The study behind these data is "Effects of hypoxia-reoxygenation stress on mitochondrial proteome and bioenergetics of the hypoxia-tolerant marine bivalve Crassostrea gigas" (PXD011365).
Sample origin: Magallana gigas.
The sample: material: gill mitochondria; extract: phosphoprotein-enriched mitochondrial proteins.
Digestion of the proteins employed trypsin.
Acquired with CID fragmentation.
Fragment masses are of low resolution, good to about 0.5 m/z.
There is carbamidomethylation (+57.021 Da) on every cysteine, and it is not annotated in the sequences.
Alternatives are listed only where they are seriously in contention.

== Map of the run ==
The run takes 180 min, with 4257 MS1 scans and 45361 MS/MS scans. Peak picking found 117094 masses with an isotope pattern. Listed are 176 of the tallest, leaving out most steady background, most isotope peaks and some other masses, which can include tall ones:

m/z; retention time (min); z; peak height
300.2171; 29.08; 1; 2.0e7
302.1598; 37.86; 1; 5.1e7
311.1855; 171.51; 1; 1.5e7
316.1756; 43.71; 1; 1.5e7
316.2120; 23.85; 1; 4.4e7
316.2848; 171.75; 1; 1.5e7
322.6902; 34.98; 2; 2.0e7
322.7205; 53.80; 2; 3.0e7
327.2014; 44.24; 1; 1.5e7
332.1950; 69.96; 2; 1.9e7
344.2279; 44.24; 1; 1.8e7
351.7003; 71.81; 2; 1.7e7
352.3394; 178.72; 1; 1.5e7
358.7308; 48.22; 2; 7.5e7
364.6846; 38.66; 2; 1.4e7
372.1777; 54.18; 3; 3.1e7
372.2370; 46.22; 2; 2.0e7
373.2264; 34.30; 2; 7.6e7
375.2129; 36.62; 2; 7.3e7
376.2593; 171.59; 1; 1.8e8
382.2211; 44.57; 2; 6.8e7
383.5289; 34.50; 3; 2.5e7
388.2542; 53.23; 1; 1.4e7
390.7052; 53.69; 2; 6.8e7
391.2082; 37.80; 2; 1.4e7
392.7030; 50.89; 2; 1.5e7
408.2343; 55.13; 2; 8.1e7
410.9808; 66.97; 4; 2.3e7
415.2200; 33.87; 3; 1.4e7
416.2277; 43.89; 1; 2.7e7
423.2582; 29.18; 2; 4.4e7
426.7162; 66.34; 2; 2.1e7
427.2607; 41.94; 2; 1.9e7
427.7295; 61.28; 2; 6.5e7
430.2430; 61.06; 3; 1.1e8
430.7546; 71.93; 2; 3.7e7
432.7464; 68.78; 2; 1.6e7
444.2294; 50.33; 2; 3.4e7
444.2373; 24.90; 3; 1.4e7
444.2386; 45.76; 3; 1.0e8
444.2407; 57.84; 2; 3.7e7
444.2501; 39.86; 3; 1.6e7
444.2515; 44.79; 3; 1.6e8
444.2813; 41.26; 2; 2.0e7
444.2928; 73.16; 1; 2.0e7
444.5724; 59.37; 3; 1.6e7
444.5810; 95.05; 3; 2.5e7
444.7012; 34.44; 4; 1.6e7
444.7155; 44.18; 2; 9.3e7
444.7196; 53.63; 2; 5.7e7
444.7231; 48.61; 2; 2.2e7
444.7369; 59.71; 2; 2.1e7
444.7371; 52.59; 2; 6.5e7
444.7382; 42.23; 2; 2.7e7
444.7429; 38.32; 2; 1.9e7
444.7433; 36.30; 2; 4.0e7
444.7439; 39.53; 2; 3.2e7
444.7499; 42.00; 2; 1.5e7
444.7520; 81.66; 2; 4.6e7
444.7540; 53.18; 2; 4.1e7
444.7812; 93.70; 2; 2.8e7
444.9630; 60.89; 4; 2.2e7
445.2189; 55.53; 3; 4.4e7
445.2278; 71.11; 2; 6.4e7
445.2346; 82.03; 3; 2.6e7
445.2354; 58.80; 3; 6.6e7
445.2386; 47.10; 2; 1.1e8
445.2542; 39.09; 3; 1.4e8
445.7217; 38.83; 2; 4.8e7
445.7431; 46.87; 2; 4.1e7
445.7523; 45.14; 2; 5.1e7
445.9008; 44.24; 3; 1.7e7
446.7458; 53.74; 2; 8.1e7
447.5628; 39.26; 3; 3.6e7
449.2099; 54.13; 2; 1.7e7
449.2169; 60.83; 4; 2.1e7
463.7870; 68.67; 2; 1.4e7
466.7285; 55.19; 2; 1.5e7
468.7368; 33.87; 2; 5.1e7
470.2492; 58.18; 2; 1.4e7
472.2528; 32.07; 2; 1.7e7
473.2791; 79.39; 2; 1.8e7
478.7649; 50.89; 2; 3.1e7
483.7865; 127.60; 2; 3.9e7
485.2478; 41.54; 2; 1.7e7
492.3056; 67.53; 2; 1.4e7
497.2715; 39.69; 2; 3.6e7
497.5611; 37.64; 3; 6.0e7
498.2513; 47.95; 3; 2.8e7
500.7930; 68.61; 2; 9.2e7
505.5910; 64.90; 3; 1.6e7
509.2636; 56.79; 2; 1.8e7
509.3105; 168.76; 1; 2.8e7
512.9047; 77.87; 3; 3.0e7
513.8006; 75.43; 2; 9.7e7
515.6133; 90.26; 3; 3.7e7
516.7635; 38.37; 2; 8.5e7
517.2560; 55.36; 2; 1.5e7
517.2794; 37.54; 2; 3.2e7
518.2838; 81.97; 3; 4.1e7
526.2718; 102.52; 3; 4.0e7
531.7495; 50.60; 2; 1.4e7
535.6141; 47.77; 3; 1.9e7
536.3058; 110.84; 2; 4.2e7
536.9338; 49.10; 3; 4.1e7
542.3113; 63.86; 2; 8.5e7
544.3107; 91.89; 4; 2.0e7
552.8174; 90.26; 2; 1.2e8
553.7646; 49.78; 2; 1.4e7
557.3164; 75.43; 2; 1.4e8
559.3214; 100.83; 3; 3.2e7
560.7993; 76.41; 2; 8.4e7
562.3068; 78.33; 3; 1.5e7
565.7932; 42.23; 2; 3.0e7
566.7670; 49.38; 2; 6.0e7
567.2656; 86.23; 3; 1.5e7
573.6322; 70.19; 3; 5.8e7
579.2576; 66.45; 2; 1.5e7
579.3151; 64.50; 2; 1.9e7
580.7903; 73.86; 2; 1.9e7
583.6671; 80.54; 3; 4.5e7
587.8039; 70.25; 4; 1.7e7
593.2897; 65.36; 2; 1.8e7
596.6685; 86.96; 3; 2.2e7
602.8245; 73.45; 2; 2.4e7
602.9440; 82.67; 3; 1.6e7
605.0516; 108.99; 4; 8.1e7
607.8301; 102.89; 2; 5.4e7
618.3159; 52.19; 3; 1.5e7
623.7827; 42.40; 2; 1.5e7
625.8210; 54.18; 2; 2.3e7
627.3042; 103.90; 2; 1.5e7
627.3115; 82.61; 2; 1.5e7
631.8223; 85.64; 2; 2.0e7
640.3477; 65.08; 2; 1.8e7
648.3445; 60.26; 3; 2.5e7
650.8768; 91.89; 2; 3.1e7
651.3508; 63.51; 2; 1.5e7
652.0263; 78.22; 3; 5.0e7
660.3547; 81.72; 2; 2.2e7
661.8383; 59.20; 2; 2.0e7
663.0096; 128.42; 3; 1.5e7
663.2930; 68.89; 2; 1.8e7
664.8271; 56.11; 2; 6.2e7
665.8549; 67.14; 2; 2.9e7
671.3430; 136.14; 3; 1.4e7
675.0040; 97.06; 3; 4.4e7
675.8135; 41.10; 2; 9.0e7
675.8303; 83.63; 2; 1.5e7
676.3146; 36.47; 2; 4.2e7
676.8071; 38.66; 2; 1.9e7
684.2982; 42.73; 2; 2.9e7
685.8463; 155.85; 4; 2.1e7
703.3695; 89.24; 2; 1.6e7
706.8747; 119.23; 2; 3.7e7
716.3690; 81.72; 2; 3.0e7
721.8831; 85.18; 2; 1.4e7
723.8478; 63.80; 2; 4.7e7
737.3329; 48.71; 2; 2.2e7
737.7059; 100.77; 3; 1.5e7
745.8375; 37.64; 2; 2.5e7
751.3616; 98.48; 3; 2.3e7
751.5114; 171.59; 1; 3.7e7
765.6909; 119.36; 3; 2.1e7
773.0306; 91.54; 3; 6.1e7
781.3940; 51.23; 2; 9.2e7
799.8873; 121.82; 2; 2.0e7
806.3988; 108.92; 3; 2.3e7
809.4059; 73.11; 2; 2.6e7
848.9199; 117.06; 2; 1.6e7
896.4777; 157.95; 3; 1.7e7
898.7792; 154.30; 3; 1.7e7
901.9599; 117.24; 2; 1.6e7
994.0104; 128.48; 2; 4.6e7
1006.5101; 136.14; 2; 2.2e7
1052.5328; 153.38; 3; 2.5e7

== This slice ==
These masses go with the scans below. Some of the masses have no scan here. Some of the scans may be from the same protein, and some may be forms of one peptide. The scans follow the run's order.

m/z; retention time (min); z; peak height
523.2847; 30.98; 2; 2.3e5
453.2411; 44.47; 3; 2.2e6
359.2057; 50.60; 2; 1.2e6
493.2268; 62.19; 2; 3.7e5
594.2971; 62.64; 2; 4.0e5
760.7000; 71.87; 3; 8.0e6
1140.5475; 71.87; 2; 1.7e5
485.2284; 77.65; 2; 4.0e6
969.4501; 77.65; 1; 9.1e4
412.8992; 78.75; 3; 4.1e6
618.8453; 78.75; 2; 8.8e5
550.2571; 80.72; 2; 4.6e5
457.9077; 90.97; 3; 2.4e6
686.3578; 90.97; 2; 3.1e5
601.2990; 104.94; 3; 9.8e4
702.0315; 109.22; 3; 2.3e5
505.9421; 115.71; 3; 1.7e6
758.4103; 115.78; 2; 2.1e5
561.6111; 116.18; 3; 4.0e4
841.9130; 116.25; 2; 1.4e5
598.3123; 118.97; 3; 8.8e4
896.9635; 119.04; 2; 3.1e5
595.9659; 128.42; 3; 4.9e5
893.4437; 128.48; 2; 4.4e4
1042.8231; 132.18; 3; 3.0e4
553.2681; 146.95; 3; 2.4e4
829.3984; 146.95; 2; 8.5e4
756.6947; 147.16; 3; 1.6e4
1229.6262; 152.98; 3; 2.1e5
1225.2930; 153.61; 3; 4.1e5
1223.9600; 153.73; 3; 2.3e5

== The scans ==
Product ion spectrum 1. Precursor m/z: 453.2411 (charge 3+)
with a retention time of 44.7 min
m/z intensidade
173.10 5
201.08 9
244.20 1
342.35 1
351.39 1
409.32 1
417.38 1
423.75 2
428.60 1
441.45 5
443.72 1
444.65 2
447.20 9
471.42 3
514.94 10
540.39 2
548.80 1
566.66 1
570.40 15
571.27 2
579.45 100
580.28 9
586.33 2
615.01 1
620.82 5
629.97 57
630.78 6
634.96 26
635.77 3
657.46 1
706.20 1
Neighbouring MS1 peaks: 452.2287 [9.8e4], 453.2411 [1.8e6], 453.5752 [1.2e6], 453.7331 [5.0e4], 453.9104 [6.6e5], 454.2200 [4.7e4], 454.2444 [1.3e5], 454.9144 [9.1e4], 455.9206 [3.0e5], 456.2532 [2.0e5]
Match: VTESFHAATGIPK
Probability: 99%
Annotation: 173.10 = a2, 201.08 = b2, 447.20 = parent-H2O 3+, 471.42 = y9 2+, 514.94 = y10 2+, 570.40 = y11-H2O 2+, 579.45 = y11 2+, 620.82 = y12-H2O 2+, 629.97 = y12 2+

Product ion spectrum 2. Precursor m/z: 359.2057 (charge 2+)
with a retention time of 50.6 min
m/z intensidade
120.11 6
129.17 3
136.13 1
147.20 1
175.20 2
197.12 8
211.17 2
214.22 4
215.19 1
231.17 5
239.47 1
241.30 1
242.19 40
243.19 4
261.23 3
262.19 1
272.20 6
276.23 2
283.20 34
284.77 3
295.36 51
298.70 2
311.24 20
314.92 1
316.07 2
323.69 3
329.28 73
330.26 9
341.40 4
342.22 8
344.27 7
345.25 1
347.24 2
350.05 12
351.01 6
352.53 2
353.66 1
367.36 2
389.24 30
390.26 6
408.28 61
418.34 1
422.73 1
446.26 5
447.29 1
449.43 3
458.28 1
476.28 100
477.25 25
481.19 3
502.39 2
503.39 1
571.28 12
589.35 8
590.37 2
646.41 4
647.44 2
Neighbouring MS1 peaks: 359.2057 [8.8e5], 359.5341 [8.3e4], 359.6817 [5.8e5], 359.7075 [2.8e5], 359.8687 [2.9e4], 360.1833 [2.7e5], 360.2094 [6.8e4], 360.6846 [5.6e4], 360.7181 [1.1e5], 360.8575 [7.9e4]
Match: AGLFGPR
Probability: 99%
Annotation: 120.11 = immonium F, 129.17 = b2, 175.20 = y1, 214.22 = a3, 242.19 = b3, 272.20 = y2, 295.36 = y5 2+, 311.24 = y3-H2O, 323.69 = y6 2+, 329.28 = y3, 350.05 = parent-H2O 2+, 389.24 = b4, 390.26 = b4 isotope, 446.26 = b5, 447.29 = b5 isotope, 476.28 = y4, 477.25 = y4 isotope, 571.28 = y5-H2O, 589.35 = y5, 590.37 = y5 isotope, 646.41 = y6, 647.44 = y6 isotope

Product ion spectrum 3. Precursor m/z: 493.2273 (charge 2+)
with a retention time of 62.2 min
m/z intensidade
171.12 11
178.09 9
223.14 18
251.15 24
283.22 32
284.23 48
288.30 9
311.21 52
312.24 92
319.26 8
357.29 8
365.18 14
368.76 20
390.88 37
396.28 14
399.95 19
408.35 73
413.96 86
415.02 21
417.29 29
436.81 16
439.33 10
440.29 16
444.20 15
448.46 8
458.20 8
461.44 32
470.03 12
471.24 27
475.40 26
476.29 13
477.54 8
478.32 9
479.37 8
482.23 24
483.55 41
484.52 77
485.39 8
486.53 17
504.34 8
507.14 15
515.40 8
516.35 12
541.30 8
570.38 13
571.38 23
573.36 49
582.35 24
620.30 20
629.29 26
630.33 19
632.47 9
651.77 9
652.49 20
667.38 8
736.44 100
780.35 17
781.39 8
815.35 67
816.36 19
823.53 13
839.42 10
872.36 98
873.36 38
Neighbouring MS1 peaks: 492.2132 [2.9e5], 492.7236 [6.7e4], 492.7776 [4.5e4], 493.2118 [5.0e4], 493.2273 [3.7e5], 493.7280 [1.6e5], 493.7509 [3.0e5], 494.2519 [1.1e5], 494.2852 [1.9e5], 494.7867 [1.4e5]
Match: IGWM[Oxidation]YGDK
Probability: 99%
Annotation: 171.12 = b2, 319.26 = y3, 357.29 = b3, 408.35 = y6 2+, 436.81 = y7 2+, 482.23 = y4, 484.52 = parent-H2O 2+, 504.34 = b4, 629.29 = y5, 667.38 = b5, 815.35 = y6, 816.36 = y6 isotope, 839.42 = b7, 872.36 = y7, 873.36 = y7 isotope

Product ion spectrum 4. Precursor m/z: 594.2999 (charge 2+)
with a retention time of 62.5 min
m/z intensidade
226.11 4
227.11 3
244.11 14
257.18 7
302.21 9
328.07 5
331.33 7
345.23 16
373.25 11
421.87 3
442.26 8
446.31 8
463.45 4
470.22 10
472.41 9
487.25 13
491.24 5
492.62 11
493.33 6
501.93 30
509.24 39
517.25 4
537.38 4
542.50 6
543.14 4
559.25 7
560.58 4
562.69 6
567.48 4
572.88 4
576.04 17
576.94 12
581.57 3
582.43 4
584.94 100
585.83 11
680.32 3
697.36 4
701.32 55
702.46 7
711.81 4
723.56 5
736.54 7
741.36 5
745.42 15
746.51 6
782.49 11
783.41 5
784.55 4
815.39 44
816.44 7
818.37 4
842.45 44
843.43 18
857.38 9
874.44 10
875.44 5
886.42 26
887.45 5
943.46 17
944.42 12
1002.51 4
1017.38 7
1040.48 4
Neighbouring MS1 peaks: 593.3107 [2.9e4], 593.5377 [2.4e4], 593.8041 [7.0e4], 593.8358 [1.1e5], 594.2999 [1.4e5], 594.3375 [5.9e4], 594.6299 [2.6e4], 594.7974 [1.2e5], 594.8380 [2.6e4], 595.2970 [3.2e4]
Match: GLMANPICSPK
Probability: 99%
Annotation: 226.11 = y2-H2O, 244.11 = y2, 302.21 = b3, 331.33 = y3, 345.23 = a4, 373.25 = b4, 470.22 = b5-NH3, 487.25 = b5, 491.24 = y4, 509.24 = y9 2+, 584.94 = parent-H2O 2+, 680.32 = b7-NH3, 697.36 = b7, 701.32 = y6, 702.46 = y6 isotope, 815.39 = y7, 816.44 = y7 isotope, 857.38 = b8, 886.42 = y8, 887.45 = y8 isotope, 944.42 = b9, 1017.38 = y9

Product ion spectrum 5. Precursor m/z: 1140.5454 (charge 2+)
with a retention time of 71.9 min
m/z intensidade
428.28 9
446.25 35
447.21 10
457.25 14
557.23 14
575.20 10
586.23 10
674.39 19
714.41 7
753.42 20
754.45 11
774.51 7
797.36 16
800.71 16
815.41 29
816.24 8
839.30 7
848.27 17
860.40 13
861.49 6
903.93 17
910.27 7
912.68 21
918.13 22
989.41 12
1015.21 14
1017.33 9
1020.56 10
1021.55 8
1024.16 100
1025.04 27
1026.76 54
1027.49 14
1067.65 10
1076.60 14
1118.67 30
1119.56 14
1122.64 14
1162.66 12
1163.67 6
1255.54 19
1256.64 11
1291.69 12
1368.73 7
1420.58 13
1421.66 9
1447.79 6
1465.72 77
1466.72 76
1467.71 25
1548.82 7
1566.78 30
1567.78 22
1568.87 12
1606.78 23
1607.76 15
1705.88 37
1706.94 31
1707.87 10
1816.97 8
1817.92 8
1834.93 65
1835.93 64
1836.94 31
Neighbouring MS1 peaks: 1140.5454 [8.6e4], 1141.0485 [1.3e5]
Match: [Acetyl]-ADVEEKTPLHEESVVEPDSK
Probability: 99%
Annotation: 428.28 = y4-H2O, 446.25 = y4, 447.21 = y4 isotope, 457.25 = b4, 557.23 = y5-H2O, 575.20 = y5, 586.23 = b5, 674.39 = y6, 714.41 = b6, 797.36 = b7-H2O, 815.41 = b7, 816.24 = b7 isotope, 848.27 = y15 2+, 860.40 = y8, 861.49 = y8 isotope, 912.68 = y16 2+, 918.13 = b16 2+, 989.41 = y9, 1024.16 = b18 2+, 1026.76 = y18 2+, 1067.65 = b19 2+, 1118.67 = y10, 1119.56 = y10 isotope, 1162.66 = b10, 1163.67 = b10 isotope, 1255.54 = y11, 1256.64 = y11 isotope, 1291.69 = b11, 1368.73 = y12, 1420.58 = b12, 1421.66 = b12 isotope, 1447.79 = y13-H2O, 1465.72 = y13, 1466.72 = y13 isotope, 1548.82 = y14-H2O, 1566.78 = y14, 1567.78 = y14 isotope, 1606.78 = b14, 1607.76 = b14 isotope, 1705.88 = b15, 1706.94 = b15 isotope, 1816.97 = b16-H2O, 1834.93 = b16, 1835.93 = b16 isotope

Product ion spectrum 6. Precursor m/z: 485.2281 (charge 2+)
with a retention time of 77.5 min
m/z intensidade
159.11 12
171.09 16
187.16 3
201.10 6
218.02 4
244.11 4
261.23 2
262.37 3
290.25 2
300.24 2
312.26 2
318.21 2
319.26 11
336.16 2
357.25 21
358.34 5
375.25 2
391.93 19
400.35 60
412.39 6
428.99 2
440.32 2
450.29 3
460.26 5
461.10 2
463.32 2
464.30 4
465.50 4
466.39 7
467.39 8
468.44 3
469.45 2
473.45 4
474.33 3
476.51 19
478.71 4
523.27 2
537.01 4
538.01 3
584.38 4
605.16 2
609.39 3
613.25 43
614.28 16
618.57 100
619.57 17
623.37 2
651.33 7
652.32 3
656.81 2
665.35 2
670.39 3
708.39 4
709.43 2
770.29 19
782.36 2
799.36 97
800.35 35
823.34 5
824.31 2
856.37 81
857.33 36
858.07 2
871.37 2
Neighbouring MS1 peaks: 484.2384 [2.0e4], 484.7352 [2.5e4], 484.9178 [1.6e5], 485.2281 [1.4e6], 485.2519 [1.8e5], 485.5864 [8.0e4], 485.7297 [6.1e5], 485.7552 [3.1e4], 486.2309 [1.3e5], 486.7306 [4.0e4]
Against scan 3, this peptide measures about 16.00 Da lighter. Shared peaks include that scan's b2, b3 and y3. Moved by the same mass, divided by the ion's charge: that scan's b5 to 651.33, b7 to 823.34, y5 to 613.25, y6 to 799.36, y6 2+ to 400.35.
Match: IGWMYGDK
Probability: 99%
Annotation: 159.11 = immonium W, 171.09 = b2, 244.11 = y2-H2O, 319.26 = y3, 357.25 = b3, 358.34 = b3 isotope, 400.35 = y6 2+, 460.26 = a4, 464.30 = y4-H2O, 476.51 = parent-H2O 2+, 613.25 = y5, 614.28 = y5 isotope, 651.33 = b5, 652.32 = b5 isotope, 708.39 = b6, 709.43 = b6 isotope, 799.36 = y6, 800.35 = y6 isotope, 823.34 = b7, 824.31 = b7 isotope, 856.37 = y7, 857.33 = y7 isotope

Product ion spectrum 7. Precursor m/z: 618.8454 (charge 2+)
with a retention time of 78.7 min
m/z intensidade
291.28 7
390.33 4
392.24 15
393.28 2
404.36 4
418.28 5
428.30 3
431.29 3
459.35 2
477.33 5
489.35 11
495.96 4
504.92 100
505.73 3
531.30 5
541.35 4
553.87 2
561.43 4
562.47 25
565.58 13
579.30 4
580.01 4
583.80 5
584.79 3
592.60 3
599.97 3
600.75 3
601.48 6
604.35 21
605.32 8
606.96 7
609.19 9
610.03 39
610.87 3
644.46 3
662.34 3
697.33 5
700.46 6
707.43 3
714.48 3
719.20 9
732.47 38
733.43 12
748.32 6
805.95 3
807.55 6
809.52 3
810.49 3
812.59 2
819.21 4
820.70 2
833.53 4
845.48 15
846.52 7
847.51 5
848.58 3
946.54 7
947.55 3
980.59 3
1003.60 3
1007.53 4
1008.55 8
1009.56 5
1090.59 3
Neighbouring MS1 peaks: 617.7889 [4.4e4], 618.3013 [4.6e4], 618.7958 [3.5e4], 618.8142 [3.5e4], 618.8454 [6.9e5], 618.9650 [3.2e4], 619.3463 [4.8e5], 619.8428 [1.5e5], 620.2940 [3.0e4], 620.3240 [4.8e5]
Match: LDYLKDVVGSK
Probability: 99%
Annotation: 291.28 = y3, 390.33 = y4, 392.24 = b3, 393.28 = b3 isotope, 477.33 = a4, 489.35 = y5, 504.92 = y9 2+, 562.47 = y10 2+, 604.35 = y6, 605.32 = y6 isotope, 610.03 = parent-H2O 2+, 714.48 = y7-H2O, 732.47 = y7, 733.43 = y7 isotope, 748.32 = b6, 845.48 = y8, 846.52 = y8 isotope, 847.51 = b7, 848.58 = b7 isotope, 946.54 = b8, 947.55 = b8 isotope, 1003.60 = b9, 1008.55 = y9, 1009.56 = y9 isotope, 1090.59 = b10

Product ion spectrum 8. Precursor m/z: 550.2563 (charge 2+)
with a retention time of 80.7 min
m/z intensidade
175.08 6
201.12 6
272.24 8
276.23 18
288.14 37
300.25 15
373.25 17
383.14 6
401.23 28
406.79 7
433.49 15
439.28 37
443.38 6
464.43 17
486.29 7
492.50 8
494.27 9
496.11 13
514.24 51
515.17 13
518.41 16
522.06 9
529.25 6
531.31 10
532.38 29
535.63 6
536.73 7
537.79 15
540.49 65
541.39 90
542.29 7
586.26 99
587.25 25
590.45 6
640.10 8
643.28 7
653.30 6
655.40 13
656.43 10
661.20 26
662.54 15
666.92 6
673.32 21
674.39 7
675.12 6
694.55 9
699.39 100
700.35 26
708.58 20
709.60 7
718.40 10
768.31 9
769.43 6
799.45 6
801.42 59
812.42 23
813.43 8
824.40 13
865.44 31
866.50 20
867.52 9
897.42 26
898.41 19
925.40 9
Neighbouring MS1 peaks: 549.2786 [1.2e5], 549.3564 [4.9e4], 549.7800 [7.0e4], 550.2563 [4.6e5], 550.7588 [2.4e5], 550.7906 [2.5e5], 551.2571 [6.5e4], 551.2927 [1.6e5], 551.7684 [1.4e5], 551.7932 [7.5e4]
Match: DGDLLM[Oxidation]YTR
Probability: 99%
Annotation: 175.08 = y1, 276.23 = y2, 288.14 = b3, 373.25 = a4, 383.14 = b4-H2O, 401.23 = b4, 406.79 = y6 2+, 439.28 = y3, 464.43 = y7 2+, 486.29 = a5, 514.24 = b5, 515.17 = b5 isotope, 541.39 = parent-H2O 2+, 586.26 = y4, 587.25 = y4 isotope, 643.28 = b6-H2O, 661.20 = b6, 699.39 = y5, 700.35 = y5 isotope, 812.42 = y6, 813.43 = y6 isotope, 824.40 = b7, 897.42 = a8, 925.40 = b8

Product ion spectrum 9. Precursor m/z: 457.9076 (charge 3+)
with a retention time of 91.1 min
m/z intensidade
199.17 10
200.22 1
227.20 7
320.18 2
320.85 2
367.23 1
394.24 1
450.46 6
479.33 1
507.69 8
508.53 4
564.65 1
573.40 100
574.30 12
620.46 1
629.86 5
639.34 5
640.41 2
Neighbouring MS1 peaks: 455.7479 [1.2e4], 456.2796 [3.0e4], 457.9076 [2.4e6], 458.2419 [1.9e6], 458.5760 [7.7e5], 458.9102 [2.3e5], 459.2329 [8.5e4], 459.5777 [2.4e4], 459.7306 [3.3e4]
Match: LIMDFIPNHSGK
Probability: 99%
Annotation: 199.17 = a2, 227.20 = b2, 450.46 = y8 2+, 507.69 = y9 2+, 573.40 = y10 2+, 629.86 = y11 2+, 639.34 = y6, 640.41 = y6 isotope

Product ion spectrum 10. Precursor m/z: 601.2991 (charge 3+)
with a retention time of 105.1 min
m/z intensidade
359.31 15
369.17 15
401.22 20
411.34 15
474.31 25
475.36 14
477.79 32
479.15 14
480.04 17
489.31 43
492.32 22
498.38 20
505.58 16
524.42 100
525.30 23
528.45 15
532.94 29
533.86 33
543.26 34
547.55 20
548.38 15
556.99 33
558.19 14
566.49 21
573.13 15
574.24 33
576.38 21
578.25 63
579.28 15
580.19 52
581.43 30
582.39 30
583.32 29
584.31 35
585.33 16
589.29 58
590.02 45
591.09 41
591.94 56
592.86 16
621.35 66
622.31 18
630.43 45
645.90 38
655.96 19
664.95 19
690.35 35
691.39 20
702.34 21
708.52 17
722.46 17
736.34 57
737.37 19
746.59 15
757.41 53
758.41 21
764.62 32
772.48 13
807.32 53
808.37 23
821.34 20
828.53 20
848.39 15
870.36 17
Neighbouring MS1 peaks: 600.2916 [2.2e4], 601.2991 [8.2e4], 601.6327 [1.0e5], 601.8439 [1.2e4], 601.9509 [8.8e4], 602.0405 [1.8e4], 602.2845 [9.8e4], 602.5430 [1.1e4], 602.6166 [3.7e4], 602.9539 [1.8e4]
Match: KIDSVFGTM[Oxidation]ADFDALR
Probability: 99%
Annotation: 359.31 = y3, 474.31 = y4, 477.79 = y8 2+, 498.38 = b9 2+, 528.45 = y9 2+, 533.86 = b10 2+, 543.26 = b5, 556.99 = y10 2+, 621.35 = y5, 622.31 = y5 isotope, 630.43 = y11 2+, 664.95 = b12 2+, 690.35 = b6, 691.39 = b6 isotope, 722.46 = b13 2+, 736.34 = y6, 737.37 = y6 isotope, 807.32 = y7, 808.37 = y7 isotope, 848.39 = b8

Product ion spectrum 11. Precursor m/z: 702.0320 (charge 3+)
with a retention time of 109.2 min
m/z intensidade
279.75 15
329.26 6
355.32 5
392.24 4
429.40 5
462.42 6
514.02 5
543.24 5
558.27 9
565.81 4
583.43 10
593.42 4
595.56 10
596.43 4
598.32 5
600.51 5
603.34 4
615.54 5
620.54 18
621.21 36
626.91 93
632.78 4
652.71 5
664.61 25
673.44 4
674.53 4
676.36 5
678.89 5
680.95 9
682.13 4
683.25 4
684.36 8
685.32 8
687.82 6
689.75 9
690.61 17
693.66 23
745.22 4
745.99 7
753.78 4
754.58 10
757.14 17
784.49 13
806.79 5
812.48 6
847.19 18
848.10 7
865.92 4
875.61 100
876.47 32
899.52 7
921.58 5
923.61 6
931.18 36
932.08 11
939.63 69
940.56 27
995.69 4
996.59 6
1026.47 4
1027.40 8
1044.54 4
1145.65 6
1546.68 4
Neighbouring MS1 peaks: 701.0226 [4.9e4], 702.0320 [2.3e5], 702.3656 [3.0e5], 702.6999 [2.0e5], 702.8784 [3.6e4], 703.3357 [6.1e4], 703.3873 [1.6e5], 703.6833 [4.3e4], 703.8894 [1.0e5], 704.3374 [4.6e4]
Match: ILQGWQNVLESYN[Deamidated]TKPGR
Probability: 95%
Annotation: 279.75 = y5 2+, 329.26 = y3, 355.32 = b3, 462.42 = y8 2+, 558.27 = y5, 583.43 = y10 2+, 598.32 = b5, 626.91 = y16 3+, 632.78 = y11 2+, 664.61 = y17 3+, 673.44 = y6, 680.95 = y12-H2O 2+, 689.75 = y12 2+, 753.78 = y13 2+, 812.48 = a7, 847.19 = y14 2+, 875.61 = y15 2+, 921.58 = b8-H2O, 923.61 = y8, 939.63 = y16 2+ or b8, 1546.68 = b13

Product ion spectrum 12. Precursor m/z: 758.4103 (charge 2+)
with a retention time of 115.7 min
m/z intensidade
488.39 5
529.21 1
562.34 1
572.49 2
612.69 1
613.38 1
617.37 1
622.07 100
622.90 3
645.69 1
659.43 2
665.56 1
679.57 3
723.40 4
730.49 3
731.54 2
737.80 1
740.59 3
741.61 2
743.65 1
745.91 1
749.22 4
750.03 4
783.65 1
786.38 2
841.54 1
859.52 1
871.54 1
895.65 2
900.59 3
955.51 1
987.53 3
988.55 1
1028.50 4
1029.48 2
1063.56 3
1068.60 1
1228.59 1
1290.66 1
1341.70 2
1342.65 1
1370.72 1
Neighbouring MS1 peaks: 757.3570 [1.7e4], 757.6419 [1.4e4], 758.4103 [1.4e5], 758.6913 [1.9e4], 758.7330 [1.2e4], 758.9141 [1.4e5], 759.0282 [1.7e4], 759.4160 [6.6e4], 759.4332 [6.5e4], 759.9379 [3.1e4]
Match: SADVRQELESILR
Probability: 99%
Annotation: 488.39 = y4, 617.37 = y5, 622.07 = y10 2+, 679.57 = y11 2+, 730.49 = y6, 786.38 = b7, 987.53 = y8, 988.55 = y8 isotope, 1028.50 = b9, 1029.48 = b9 isotope

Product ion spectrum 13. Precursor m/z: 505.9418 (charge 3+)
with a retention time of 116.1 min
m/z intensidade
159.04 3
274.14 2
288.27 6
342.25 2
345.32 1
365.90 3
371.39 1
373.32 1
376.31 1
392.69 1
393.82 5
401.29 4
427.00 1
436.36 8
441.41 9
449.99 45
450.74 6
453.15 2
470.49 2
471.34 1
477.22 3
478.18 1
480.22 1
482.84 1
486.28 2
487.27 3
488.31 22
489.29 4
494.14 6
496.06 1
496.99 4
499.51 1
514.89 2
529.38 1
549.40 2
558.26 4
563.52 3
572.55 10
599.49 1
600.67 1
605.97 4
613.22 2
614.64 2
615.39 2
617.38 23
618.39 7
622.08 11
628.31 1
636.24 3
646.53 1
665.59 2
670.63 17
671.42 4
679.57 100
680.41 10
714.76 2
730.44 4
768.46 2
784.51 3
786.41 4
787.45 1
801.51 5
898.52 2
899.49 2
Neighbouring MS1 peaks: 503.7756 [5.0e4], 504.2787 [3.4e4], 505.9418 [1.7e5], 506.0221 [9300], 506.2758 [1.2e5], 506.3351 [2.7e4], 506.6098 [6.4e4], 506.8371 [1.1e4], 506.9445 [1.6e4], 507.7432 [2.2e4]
The same neutral mass as scan 12, at another charge and at about the same time. The peaks in common include scan 12's b7, y4, y5, y6, y10 2+ and y11 2+.
Match: SADVRQELESILR
Probability: 99%
Annotation: 159.04 = b2, 274.14 = b3, 288.27 = y2, 365.90 = y6 2+, 393.82 = b7 2+, 401.29 = y3, 441.41 = b8-H2O 2+, 449.99 = b8 2+, 488.31 = y4, 489.29 = y4 isotope, 514.89 = b9 2+, 558.26 = b10 2+, 572.55 = y9 2+, 617.38 = y5, 618.39 = y5 isotope, 622.08 = y10 2+, 679.57 = y11 2+, 730.44 = y6, 786.41 = b7, 787.45 = b7 isotope, 899.49 = b8

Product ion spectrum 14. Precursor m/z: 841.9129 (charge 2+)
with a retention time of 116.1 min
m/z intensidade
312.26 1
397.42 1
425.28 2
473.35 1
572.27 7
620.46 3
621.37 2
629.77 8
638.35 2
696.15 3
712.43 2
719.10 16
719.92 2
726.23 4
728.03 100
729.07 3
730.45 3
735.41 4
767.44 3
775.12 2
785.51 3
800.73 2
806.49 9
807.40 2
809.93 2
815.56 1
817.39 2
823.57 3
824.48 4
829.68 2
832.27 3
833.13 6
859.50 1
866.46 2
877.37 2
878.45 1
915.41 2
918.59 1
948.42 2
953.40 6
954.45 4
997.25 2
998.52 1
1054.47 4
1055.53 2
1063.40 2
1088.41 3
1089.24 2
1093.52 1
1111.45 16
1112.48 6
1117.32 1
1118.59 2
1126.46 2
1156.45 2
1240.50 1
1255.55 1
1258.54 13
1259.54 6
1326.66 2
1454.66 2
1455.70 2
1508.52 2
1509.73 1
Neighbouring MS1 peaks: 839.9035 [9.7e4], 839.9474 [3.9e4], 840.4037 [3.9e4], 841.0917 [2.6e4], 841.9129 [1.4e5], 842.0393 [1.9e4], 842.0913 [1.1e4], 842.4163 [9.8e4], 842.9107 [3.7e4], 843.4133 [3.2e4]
Match: IDPVFGTM[Oxidation]ADFNALR
Probability: 99%
Annotation: 425.28 = b4, 572.27 = b5, 620.46 = y5, 629.77 = y11 2+, 712.43 = b7-H2O, 719.10 = y13-H2O 2+, 728.03 = y13 2+, 730.45 = b7, 735.41 = y6, 785.51 = y14 2+, 806.49 = y7, 807.40 = y7 isotope, 833.13 = parent-H2O 2+, 877.37 = b8, 878.45 = b8 isotope, 948.42 = b9, 953.40 = y8, 954.45 = y8 isotope, 1054.47 = y9, 1055.53 = y9 isotope, 1063.40 = b10, 1111.45 = y10, 1112.48 = y10 isotope, 1258.54 = y11, 1259.54 = y11 isotope

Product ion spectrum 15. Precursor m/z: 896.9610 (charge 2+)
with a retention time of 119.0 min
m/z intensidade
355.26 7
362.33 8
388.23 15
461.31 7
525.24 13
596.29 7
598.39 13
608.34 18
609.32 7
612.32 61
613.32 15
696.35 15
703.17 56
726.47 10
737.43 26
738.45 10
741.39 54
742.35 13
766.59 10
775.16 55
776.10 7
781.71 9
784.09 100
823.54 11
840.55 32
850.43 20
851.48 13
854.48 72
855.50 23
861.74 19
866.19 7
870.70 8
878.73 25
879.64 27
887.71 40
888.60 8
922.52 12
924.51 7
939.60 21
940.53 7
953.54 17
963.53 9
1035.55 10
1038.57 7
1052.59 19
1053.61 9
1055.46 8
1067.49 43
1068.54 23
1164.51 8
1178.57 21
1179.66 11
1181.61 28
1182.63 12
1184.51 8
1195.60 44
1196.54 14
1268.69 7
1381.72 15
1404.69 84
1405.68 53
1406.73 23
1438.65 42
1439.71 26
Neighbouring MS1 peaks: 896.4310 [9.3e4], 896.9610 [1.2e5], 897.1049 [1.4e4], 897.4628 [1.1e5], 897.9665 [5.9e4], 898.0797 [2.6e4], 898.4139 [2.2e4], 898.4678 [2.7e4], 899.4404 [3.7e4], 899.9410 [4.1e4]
Compared with scan 11, the neutral mass is about 311.17 Da lighter. The peaks in common include scan 11's b3 and b5. Shifted by that mass: that scan's y6 to 362.33 (y3 here), y8 to 612.32 (y5 here).
Match: ILQGWQNVLESYNTK
Probability: 99%
Annotation: 355.26 = b3, 362.33 = y3, 525.24 = y4, 598.39 = b5, 612.32 = y5, 613.32 = y5 isotope, 726.47 = b6, 741.39 = y6, 742.35 = y6 isotope, 784.09 = y13 2+, 840.55 = b7 or y14 2+, 854.48 = y7, 855.50 = y7 isotope, 887.71 = parent-H2O 2+, 922.52 = b8-NH3, 939.60 = b8, 940.53 = b8 isotope, 953.54 = y8, 1035.55 = b9-NH3, 1052.59 = b9, 1053.61 = b9 isotope, 1067.49 = y9, 1068.54 = y9 isotope, 1164.51 = b10-NH3, 1178.57 = y10-NH3, 1179.66 = y10-NH3 isotope, 1181.61 = b10, 1182.63 = b10 isotope, 1195.60 = y10, 1196.54 = y10 isotope, 1268.69 = b11, 1381.72 = y11, 1438.65 = y12, 1439.71 = y12 isotope

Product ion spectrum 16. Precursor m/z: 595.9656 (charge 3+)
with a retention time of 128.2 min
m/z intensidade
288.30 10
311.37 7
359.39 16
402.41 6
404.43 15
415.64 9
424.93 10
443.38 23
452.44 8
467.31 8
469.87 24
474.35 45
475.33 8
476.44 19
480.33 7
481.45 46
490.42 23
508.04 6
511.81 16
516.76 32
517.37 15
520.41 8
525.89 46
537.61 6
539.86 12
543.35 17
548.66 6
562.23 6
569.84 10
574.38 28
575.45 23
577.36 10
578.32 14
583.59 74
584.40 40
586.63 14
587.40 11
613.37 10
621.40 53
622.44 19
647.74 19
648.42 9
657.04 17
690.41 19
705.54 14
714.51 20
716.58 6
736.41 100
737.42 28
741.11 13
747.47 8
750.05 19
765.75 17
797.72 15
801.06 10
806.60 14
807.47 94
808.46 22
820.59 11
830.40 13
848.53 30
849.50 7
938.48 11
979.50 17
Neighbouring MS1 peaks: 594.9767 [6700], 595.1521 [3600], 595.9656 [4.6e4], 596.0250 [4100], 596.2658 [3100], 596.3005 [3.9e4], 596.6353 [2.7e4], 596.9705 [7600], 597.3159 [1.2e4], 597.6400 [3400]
Against scan 10, the neutral mass is about 16.00 Da lighter. Recurring here: that scan's b5, b6, b8, y3, y4, y5, y6 and y7. Moved by the same mass, divided by the ion's charge: scan 10's b9 2+ to 490.42, b10 2+ to 525.89, b12 2+ to 657.04, b13 2+ to 714.51, y8 2+ to 469.87.
Match: KIDSVFGTMADFDALR
Probability: 99%
Annotation: 288.30 = y2, 311.37 = y5 2+, 359.39 = y3, 404.43 = y7 2+, 424.93 = b8 2+, 469.87 = y8 2+, 474.35 = y4, 475.33 = y4 isotope, 481.45 = b9-H2O 2+, 490.42 = b9 2+, 520.41 = y9 2+, 525.89 = b10 2+, 543.35 = b5, 574.38 = b11-H2O 2+, 583.59 = b11 2+, 621.40 = y5, 657.04 = b12 2+, 690.41 = b6, 705.54 = b13-H2O 2+, 714.51 = b13 2+, 736.41 = y6, 737.42 = y6 isotope, 747.47 = b7, 750.05 = b14 2+, 806.60 = b15 2+, 807.47 = y7, 808.46 = y7 isotope, 848.53 = b8, 849.50 = b8 isotope, 938.48 = y8, 979.50 = b9

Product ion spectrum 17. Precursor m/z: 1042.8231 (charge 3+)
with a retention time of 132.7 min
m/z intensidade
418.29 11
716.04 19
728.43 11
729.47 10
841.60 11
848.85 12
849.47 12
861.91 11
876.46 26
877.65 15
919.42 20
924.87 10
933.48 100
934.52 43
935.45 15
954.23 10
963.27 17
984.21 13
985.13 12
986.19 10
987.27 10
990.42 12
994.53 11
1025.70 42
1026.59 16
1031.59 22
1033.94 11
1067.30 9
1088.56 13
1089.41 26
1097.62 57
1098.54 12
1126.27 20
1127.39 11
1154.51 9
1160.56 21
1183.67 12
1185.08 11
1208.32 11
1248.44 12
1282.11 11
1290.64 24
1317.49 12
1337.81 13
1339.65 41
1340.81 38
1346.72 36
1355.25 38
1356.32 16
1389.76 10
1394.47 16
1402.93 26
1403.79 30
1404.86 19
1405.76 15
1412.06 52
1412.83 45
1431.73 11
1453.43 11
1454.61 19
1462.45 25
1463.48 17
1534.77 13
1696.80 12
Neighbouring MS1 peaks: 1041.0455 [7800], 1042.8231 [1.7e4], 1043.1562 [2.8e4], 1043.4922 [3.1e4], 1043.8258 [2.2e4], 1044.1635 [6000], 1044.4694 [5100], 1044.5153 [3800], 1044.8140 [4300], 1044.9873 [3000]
Match: GVDGFHVQN[Deamidated]AQYLYEDENLGDETLITGK
Probability: 45%
Other possibilities: GVDGFHVQ[Deamidated]NAQYLYEDENLGDETLITGK - 30%; GVDGFHVQNAQ[Deamidated]YLYEDENLGDETLITGK - 20%
These differ only in where the modification sits.
Annotation for the leading candidate: 418.29 = y4, 716.04 = b13 2+, 848.85 = y15 2+, 861.91 = b15 2+, 876.46 = y8, 877.65 = y8 isotope, 919.42 = b16 2+, 933.48 = y9, 934.52 = y9 isotope, 984.21 = b17 2+, 1088.56 = b19-H2O 2+, 1097.62 = b19 2+, 1126.27 = b20 2+, 1154.51 = b11, 1160.56 = y11, 1183.67 = b21 2+, 1208.32 = y21 2+, 1248.44 = b22 2+ or y22-H2O 2+, 1317.49 = b12, 1355.25 = b24 2+, 1412.06 = b25 2+, 1462.45 = b26 2+, 1696.80 = y15

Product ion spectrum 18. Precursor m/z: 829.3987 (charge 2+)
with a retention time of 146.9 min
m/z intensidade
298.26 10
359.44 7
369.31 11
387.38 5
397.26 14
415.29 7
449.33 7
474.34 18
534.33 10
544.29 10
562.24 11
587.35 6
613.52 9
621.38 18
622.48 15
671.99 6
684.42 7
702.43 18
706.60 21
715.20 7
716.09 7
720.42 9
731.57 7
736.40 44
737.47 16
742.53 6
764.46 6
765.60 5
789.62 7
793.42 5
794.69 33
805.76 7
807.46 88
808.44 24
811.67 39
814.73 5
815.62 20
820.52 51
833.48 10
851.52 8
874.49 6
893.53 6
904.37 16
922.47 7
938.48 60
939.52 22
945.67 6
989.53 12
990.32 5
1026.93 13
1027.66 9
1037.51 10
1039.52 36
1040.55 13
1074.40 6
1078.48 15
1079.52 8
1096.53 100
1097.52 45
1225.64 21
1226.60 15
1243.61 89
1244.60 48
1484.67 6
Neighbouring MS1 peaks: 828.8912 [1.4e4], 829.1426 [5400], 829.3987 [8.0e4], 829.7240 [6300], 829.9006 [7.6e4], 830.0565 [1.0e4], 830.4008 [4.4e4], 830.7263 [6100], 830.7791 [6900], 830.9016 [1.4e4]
Against scan 16, this peptide measures about 128.09 Da lighter. Recurring here: scan 16's y3, y4, y5, y6, y7 and y8. Shifted by that mass: scan 16's b5 to 415.29 (b4 here), b6 to 562.24 (b5 here), b8 to 720.42 (b7 here), b9 to 851.52 (b8 here).
Match: IDSVFGTMADFDALR
Probability: 99%
Annotation: 298.26 = b3-H2O, 359.44 = y3, 387.38 = a4, 397.26 = b4-H2O, 415.29 = b4, 474.34 = y4, 534.33 = a5, 544.29 = b5-H2O, 562.24 = b5, 613.52 = y11-H2O 2+, 621.38 = y5, 671.99 = y12 2+, 702.43 = b7-H2O, 706.60 = y13-H2O 2+, 720.42 = b7, 736.40 = y6, 737.47 = y6 isotope, 807.46 = y7, 808.44 = y7 isotope, 820.52 = parent-H2O 2+, 833.48 = b8-H2O, 851.52 = b8, 904.37 = b9-H2O, 922.47 = b9, 938.48 = y8, 939.52 = y8 isotope, 1037.51 = b10, 1039.52 = y9, 1040.55 = y9 isotope, 1078.48 = y10-H2O, 1096.53 = y10, 1097.52 = y10 isotope, 1225.64 = y11-H2O, 1243.61 = y11, 1244.60 = y11 isotope

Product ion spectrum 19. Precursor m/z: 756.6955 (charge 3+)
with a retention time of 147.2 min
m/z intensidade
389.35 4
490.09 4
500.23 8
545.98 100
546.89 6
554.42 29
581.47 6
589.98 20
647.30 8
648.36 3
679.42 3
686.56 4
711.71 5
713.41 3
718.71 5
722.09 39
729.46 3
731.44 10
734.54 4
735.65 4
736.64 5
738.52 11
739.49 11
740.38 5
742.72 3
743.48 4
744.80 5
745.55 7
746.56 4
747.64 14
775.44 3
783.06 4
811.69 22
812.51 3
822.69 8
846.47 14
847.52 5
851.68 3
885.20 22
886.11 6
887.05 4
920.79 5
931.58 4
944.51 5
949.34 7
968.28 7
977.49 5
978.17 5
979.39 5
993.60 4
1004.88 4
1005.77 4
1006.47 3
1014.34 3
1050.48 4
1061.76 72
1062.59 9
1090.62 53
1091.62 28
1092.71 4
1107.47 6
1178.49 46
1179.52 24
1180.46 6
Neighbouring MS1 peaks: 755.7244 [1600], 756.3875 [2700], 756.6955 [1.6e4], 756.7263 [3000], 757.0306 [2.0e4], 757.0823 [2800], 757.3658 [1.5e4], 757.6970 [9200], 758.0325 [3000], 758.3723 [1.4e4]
Match: [Acetyl]-SAGGGGAFGAGM[Oxidation]AGAPFDPVQFIK
Probability: 99%
Annotation: 500.23 = b7, 545.98 = y9 2+, 554.42 = b14 2+, 589.98 = b15 2+, 647.30 = b8, 648.36 = b8 isotope, 713.41 = y6-H2O, 731.44 = y6, 738.52 = y14-H2O 2+, 747.64 = y14 2+, 775.44 = b10, 783.06 = y15 2+, 811.69 = y16 2+, 846.47 = y7, 847.52 = y7 isotope, 885.20 = y17 2+, 977.49 = y20 2+, 993.60 = y8, 1050.48 = b13, 1061.76 = b23 2+, 1090.62 = y9, 1091.62 = y9 isotope, 1107.47 = b14, 1178.49 = b15, 1179.52 = b15 isotope

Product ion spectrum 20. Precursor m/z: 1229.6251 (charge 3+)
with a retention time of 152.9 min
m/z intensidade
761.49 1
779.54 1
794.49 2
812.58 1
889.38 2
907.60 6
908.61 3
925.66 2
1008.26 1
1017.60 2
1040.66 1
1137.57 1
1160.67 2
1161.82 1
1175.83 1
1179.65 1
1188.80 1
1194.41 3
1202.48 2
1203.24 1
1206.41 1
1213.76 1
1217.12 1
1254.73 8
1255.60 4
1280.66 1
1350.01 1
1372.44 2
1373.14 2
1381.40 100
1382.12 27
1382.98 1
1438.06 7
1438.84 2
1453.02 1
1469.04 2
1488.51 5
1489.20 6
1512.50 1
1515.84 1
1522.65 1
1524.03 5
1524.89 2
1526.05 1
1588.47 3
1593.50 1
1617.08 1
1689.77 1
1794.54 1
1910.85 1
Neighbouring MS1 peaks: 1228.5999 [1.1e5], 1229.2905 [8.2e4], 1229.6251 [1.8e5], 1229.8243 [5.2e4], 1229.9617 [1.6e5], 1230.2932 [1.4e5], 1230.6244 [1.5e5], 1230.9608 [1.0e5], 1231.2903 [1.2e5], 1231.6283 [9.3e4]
Match: ALLTLQATLPGVPFNYYGNEIGM[Oxidation]TDHPTLSPPNK selected as M+1
Probability: 45%
Other possibilities: ALLTLQATLPGVPFNYYGNEIGM[Oxidation]TDHPTLSPPN[Deamidated]K - 10%
The extra dalton could be deamidation or an isotope peak.
Annotation for the leading candidate: 907.60 = b9-H2O, 925.66 = b9, 1017.60 = b19 2+, 1254.73 = y22 2+, 1381.40 = y25 2+, 1438.06 = y26 2+, 1488.51 = y27 2+, 1524.03 = y28 2+

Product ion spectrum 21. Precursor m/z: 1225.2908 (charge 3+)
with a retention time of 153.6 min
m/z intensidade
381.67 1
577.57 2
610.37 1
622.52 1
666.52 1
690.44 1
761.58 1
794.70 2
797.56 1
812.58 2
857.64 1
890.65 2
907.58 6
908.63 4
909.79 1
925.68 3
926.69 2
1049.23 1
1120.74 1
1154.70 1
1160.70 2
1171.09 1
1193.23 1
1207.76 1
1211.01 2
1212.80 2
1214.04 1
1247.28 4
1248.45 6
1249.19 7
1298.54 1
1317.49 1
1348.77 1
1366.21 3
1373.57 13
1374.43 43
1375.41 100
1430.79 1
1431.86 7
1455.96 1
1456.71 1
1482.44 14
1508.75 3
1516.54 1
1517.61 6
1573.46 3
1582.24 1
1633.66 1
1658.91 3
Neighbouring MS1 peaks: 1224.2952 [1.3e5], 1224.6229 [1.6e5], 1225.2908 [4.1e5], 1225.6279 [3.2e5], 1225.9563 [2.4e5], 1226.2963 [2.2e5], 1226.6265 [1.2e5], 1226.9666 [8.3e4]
Match: ALLTLQATLPGVPFNYYGNEIGMTDHPTLSTPNK
Probability: 90%
Annotation: 907.58 = b9-H2O, 925.68 = b9, 926.69 = b9 isotope, 1366.21 = y25-H2O 2+, 1375.41 = y25 2+, 1431.86 = y26 2+, 1482.44 = y27 2+, 1658.91 = b31 2+

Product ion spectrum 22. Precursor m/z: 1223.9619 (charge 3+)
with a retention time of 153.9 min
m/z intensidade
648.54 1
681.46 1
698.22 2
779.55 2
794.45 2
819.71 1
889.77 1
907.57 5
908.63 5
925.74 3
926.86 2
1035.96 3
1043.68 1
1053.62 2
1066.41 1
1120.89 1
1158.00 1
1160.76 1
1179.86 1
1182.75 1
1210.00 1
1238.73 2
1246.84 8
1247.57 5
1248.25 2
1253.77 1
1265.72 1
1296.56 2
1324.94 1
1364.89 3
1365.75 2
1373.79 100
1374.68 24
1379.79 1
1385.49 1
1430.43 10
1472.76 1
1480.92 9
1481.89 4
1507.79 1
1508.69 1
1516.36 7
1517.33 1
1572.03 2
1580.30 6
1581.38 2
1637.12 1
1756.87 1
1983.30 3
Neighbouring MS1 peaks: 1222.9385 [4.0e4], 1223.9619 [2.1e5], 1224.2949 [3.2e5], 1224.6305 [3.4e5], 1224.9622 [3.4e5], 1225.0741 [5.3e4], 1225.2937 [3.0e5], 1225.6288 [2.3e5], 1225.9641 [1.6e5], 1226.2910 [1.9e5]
Match: ALLTLQATLPGVPFNYYGNEIGMTDHPTLSPPNK
Probability: 60%
Annotation: 794.45 = b8-H2O, 907.57 = b9-H2O, 908.63 = b9-NH3, 925.74 = b9, 926.86 = b9 isotope, 1246.84 = y22 2+, 1296.56 = y23 2+

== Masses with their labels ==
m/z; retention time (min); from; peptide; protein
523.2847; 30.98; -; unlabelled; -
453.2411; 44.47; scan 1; VTESFHAATGIPK; Glycosyl hydrolase family 13 catalytic domain-containing protein (A0A8W8I5U2)
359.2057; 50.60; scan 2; AGLFGPR; prostaglandin-endoperoxide synthase (A0A8W8KXE9)
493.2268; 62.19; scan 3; IGWM[Oxidation]YGDK; Glycosyl hydrolase family 13 catalytic domain-containing protein (A0A8W8I5U2)
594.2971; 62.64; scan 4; GLMANPICSPK; prostaglandin-endoperoxide synthase (A0A8W8KXE9)
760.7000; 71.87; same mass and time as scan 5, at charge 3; [Acetyl]-ADVEEKTPLHEESVVEPDSK; Glycosyl hydrolase family 13 catalytic domain-containing protein (A0A8W8I5U2)
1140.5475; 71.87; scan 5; [Acetyl]-ADVEEKTPLHEESVVEPDSK; Glycosyl hydrolase family 13 catalytic domain-containing protein (A0A8W8I5U2)
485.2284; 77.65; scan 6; IGWMYGDK; Glycosyl hydrolase family 13 catalytic domain-containing protein (A0A8W8I5U2)
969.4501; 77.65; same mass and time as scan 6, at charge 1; IGWMYGDK; Glycosyl hydrolase family 13 catalytic domain-containing protein (A0A8W8I5U2)
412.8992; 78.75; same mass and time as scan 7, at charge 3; LDYLKDVVGSK; Glycosyl hydrolase family 13 catalytic domain-containing protein (A0A8W8I5U2)
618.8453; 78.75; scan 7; LDYLKDVVGSK; Glycosyl hydrolase family 13 catalytic domain-containing protein (A0A8W8I5U2)
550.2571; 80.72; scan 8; DGDLLM[Oxidation]YTR; Glycosyl hydrolase family 13 catalytic domain-containing protein (A0A8W8I5U2)
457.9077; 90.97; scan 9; LIMDFIPNHSGK; Glycosyl hydrolase family 13 catalytic domain-containing protein (A0A8W8I5U2)
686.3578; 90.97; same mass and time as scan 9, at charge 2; LIMDFIPNHSGK; Glycosyl hydrolase family 13 catalytic domain-containing protein (A0A8W8I5U2)
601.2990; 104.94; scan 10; KIDSVFGTM[Oxidation]ADFDALR; a variant or close relative of Glycosyl hydrolase family 13 catalytic domain-containing protein (A0A8W8I5U2)
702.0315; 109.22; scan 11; ILQGWQNVLESYN[Deamidated]TKPGR; Glycosyl hydrolase family 13 catalytic domain-containing protein (A0A8W8I5U2)
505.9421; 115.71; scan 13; SADVRQELESILR; Glycosyl hydrolase family 13 catalytic domain-containing protein (A0A8W8I5U2)
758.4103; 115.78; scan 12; SADVRQELESILR; Glycosyl hydrolase family 13 catalytic domain-containing protein (A0A8W8I5U2)
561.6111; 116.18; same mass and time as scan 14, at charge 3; IDPVFGTM[Oxidation]ADFNALR; Glycosyl hydrolase family 13 catalytic domain-containing protein (A0A8W8I5U2)
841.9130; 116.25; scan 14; IDPVFGTM[Oxidation]ADFNALR; Glycosyl hydrolase family 13 catalytic domain-containing protein (A0A8W8I5U2)
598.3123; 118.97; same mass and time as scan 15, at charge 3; ILQGWQNVLESYNTK; Glycosyl hydrolase family 13 catalytic domain-containing protein (A0A8W8I5U2)
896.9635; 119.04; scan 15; ILQGWQNVLESYNTK; Glycosyl hydrolase family 13 catalytic domain-containing protein (A0A8W8I5U2)
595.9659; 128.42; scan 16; KIDSVFGTMADFDALR; a variant or close relative of Glycosyl hydrolase family 13 catalytic domain-containing protein (A0A8W8I5U2)
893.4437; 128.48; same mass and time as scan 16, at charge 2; KIDSVFGTMADFDALR; a variant or close relative of Glycosyl hydrolase family 13 catalytic domain-containing protein (A0A8W8I5U2)
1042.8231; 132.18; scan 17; GVDGFHVQN[Deamidated]AQYLYEDENLGDETLITGK (site uncertain); Glycosyl hydrolase family 13 catalytic domain-containing protein (A0A8W8I5U2)
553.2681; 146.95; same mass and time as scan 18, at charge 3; IDSVFGTMADFDALR; a variant or close relative of Glycosyl hydrolase family 13 catalytic domain-containing protein (A0A8W8I5U2)
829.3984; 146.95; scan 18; IDSVFGTMADFDALR; a variant or close relative of Glycosyl hydrolase family 13 catalytic domain-containing protein (A0A8W8I5U2)
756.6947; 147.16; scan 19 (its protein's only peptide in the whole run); [Acetyl]-SAGGGGAFGAGM[Oxidation]AGAPFDPVQFIK; Synaptogyrin (K1QGZ9) (rests on one peptide)
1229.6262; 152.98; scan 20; ALLTLQATLPGVPFNYYGNEIGM[Oxidation]TDHPTLSPPNK selected as M+1 (only a guess); a variant or close relative of Glycosyl hydrolase family 13 catalytic domain-containing protein (A0A8W8I5U2), if the peptide is right
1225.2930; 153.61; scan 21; ALLTLQATLPGVPFNYYGNEIGMTDHPTLSTPNK; Glycosyl hydrolase family 13 catalytic domain-containing protein (A0A8W8I5U2)
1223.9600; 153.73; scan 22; ALLTLQATLPGVPFNYYGNEIGMTDHPTLSPPNK (uncertain); a variant or close relative of Glycosyl hydrolase family 13 catalytic domain-containing protein (A0A8W8I5U2), if the peptide is right

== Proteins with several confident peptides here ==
- Scans 1, 3, 5, 6, 7, 8, 9, 10, 11, 12, 13, 14, 15, 16, 17, 18 and 21: 14 peptides of Glycosyl hydrolase family 13 catalytic domain-containing protein (A0A8W8I5U2, Magallana gigas) or of its close relatives. Scans 20 and 22 may belong here too.
- Scans 2 and 4: 2 peptides of prostaglandin-endoperoxide synthase (A0A8W8KXE9, Magallana gigas). These scans cover residues 418-424 and 519-529 of its 587 residues.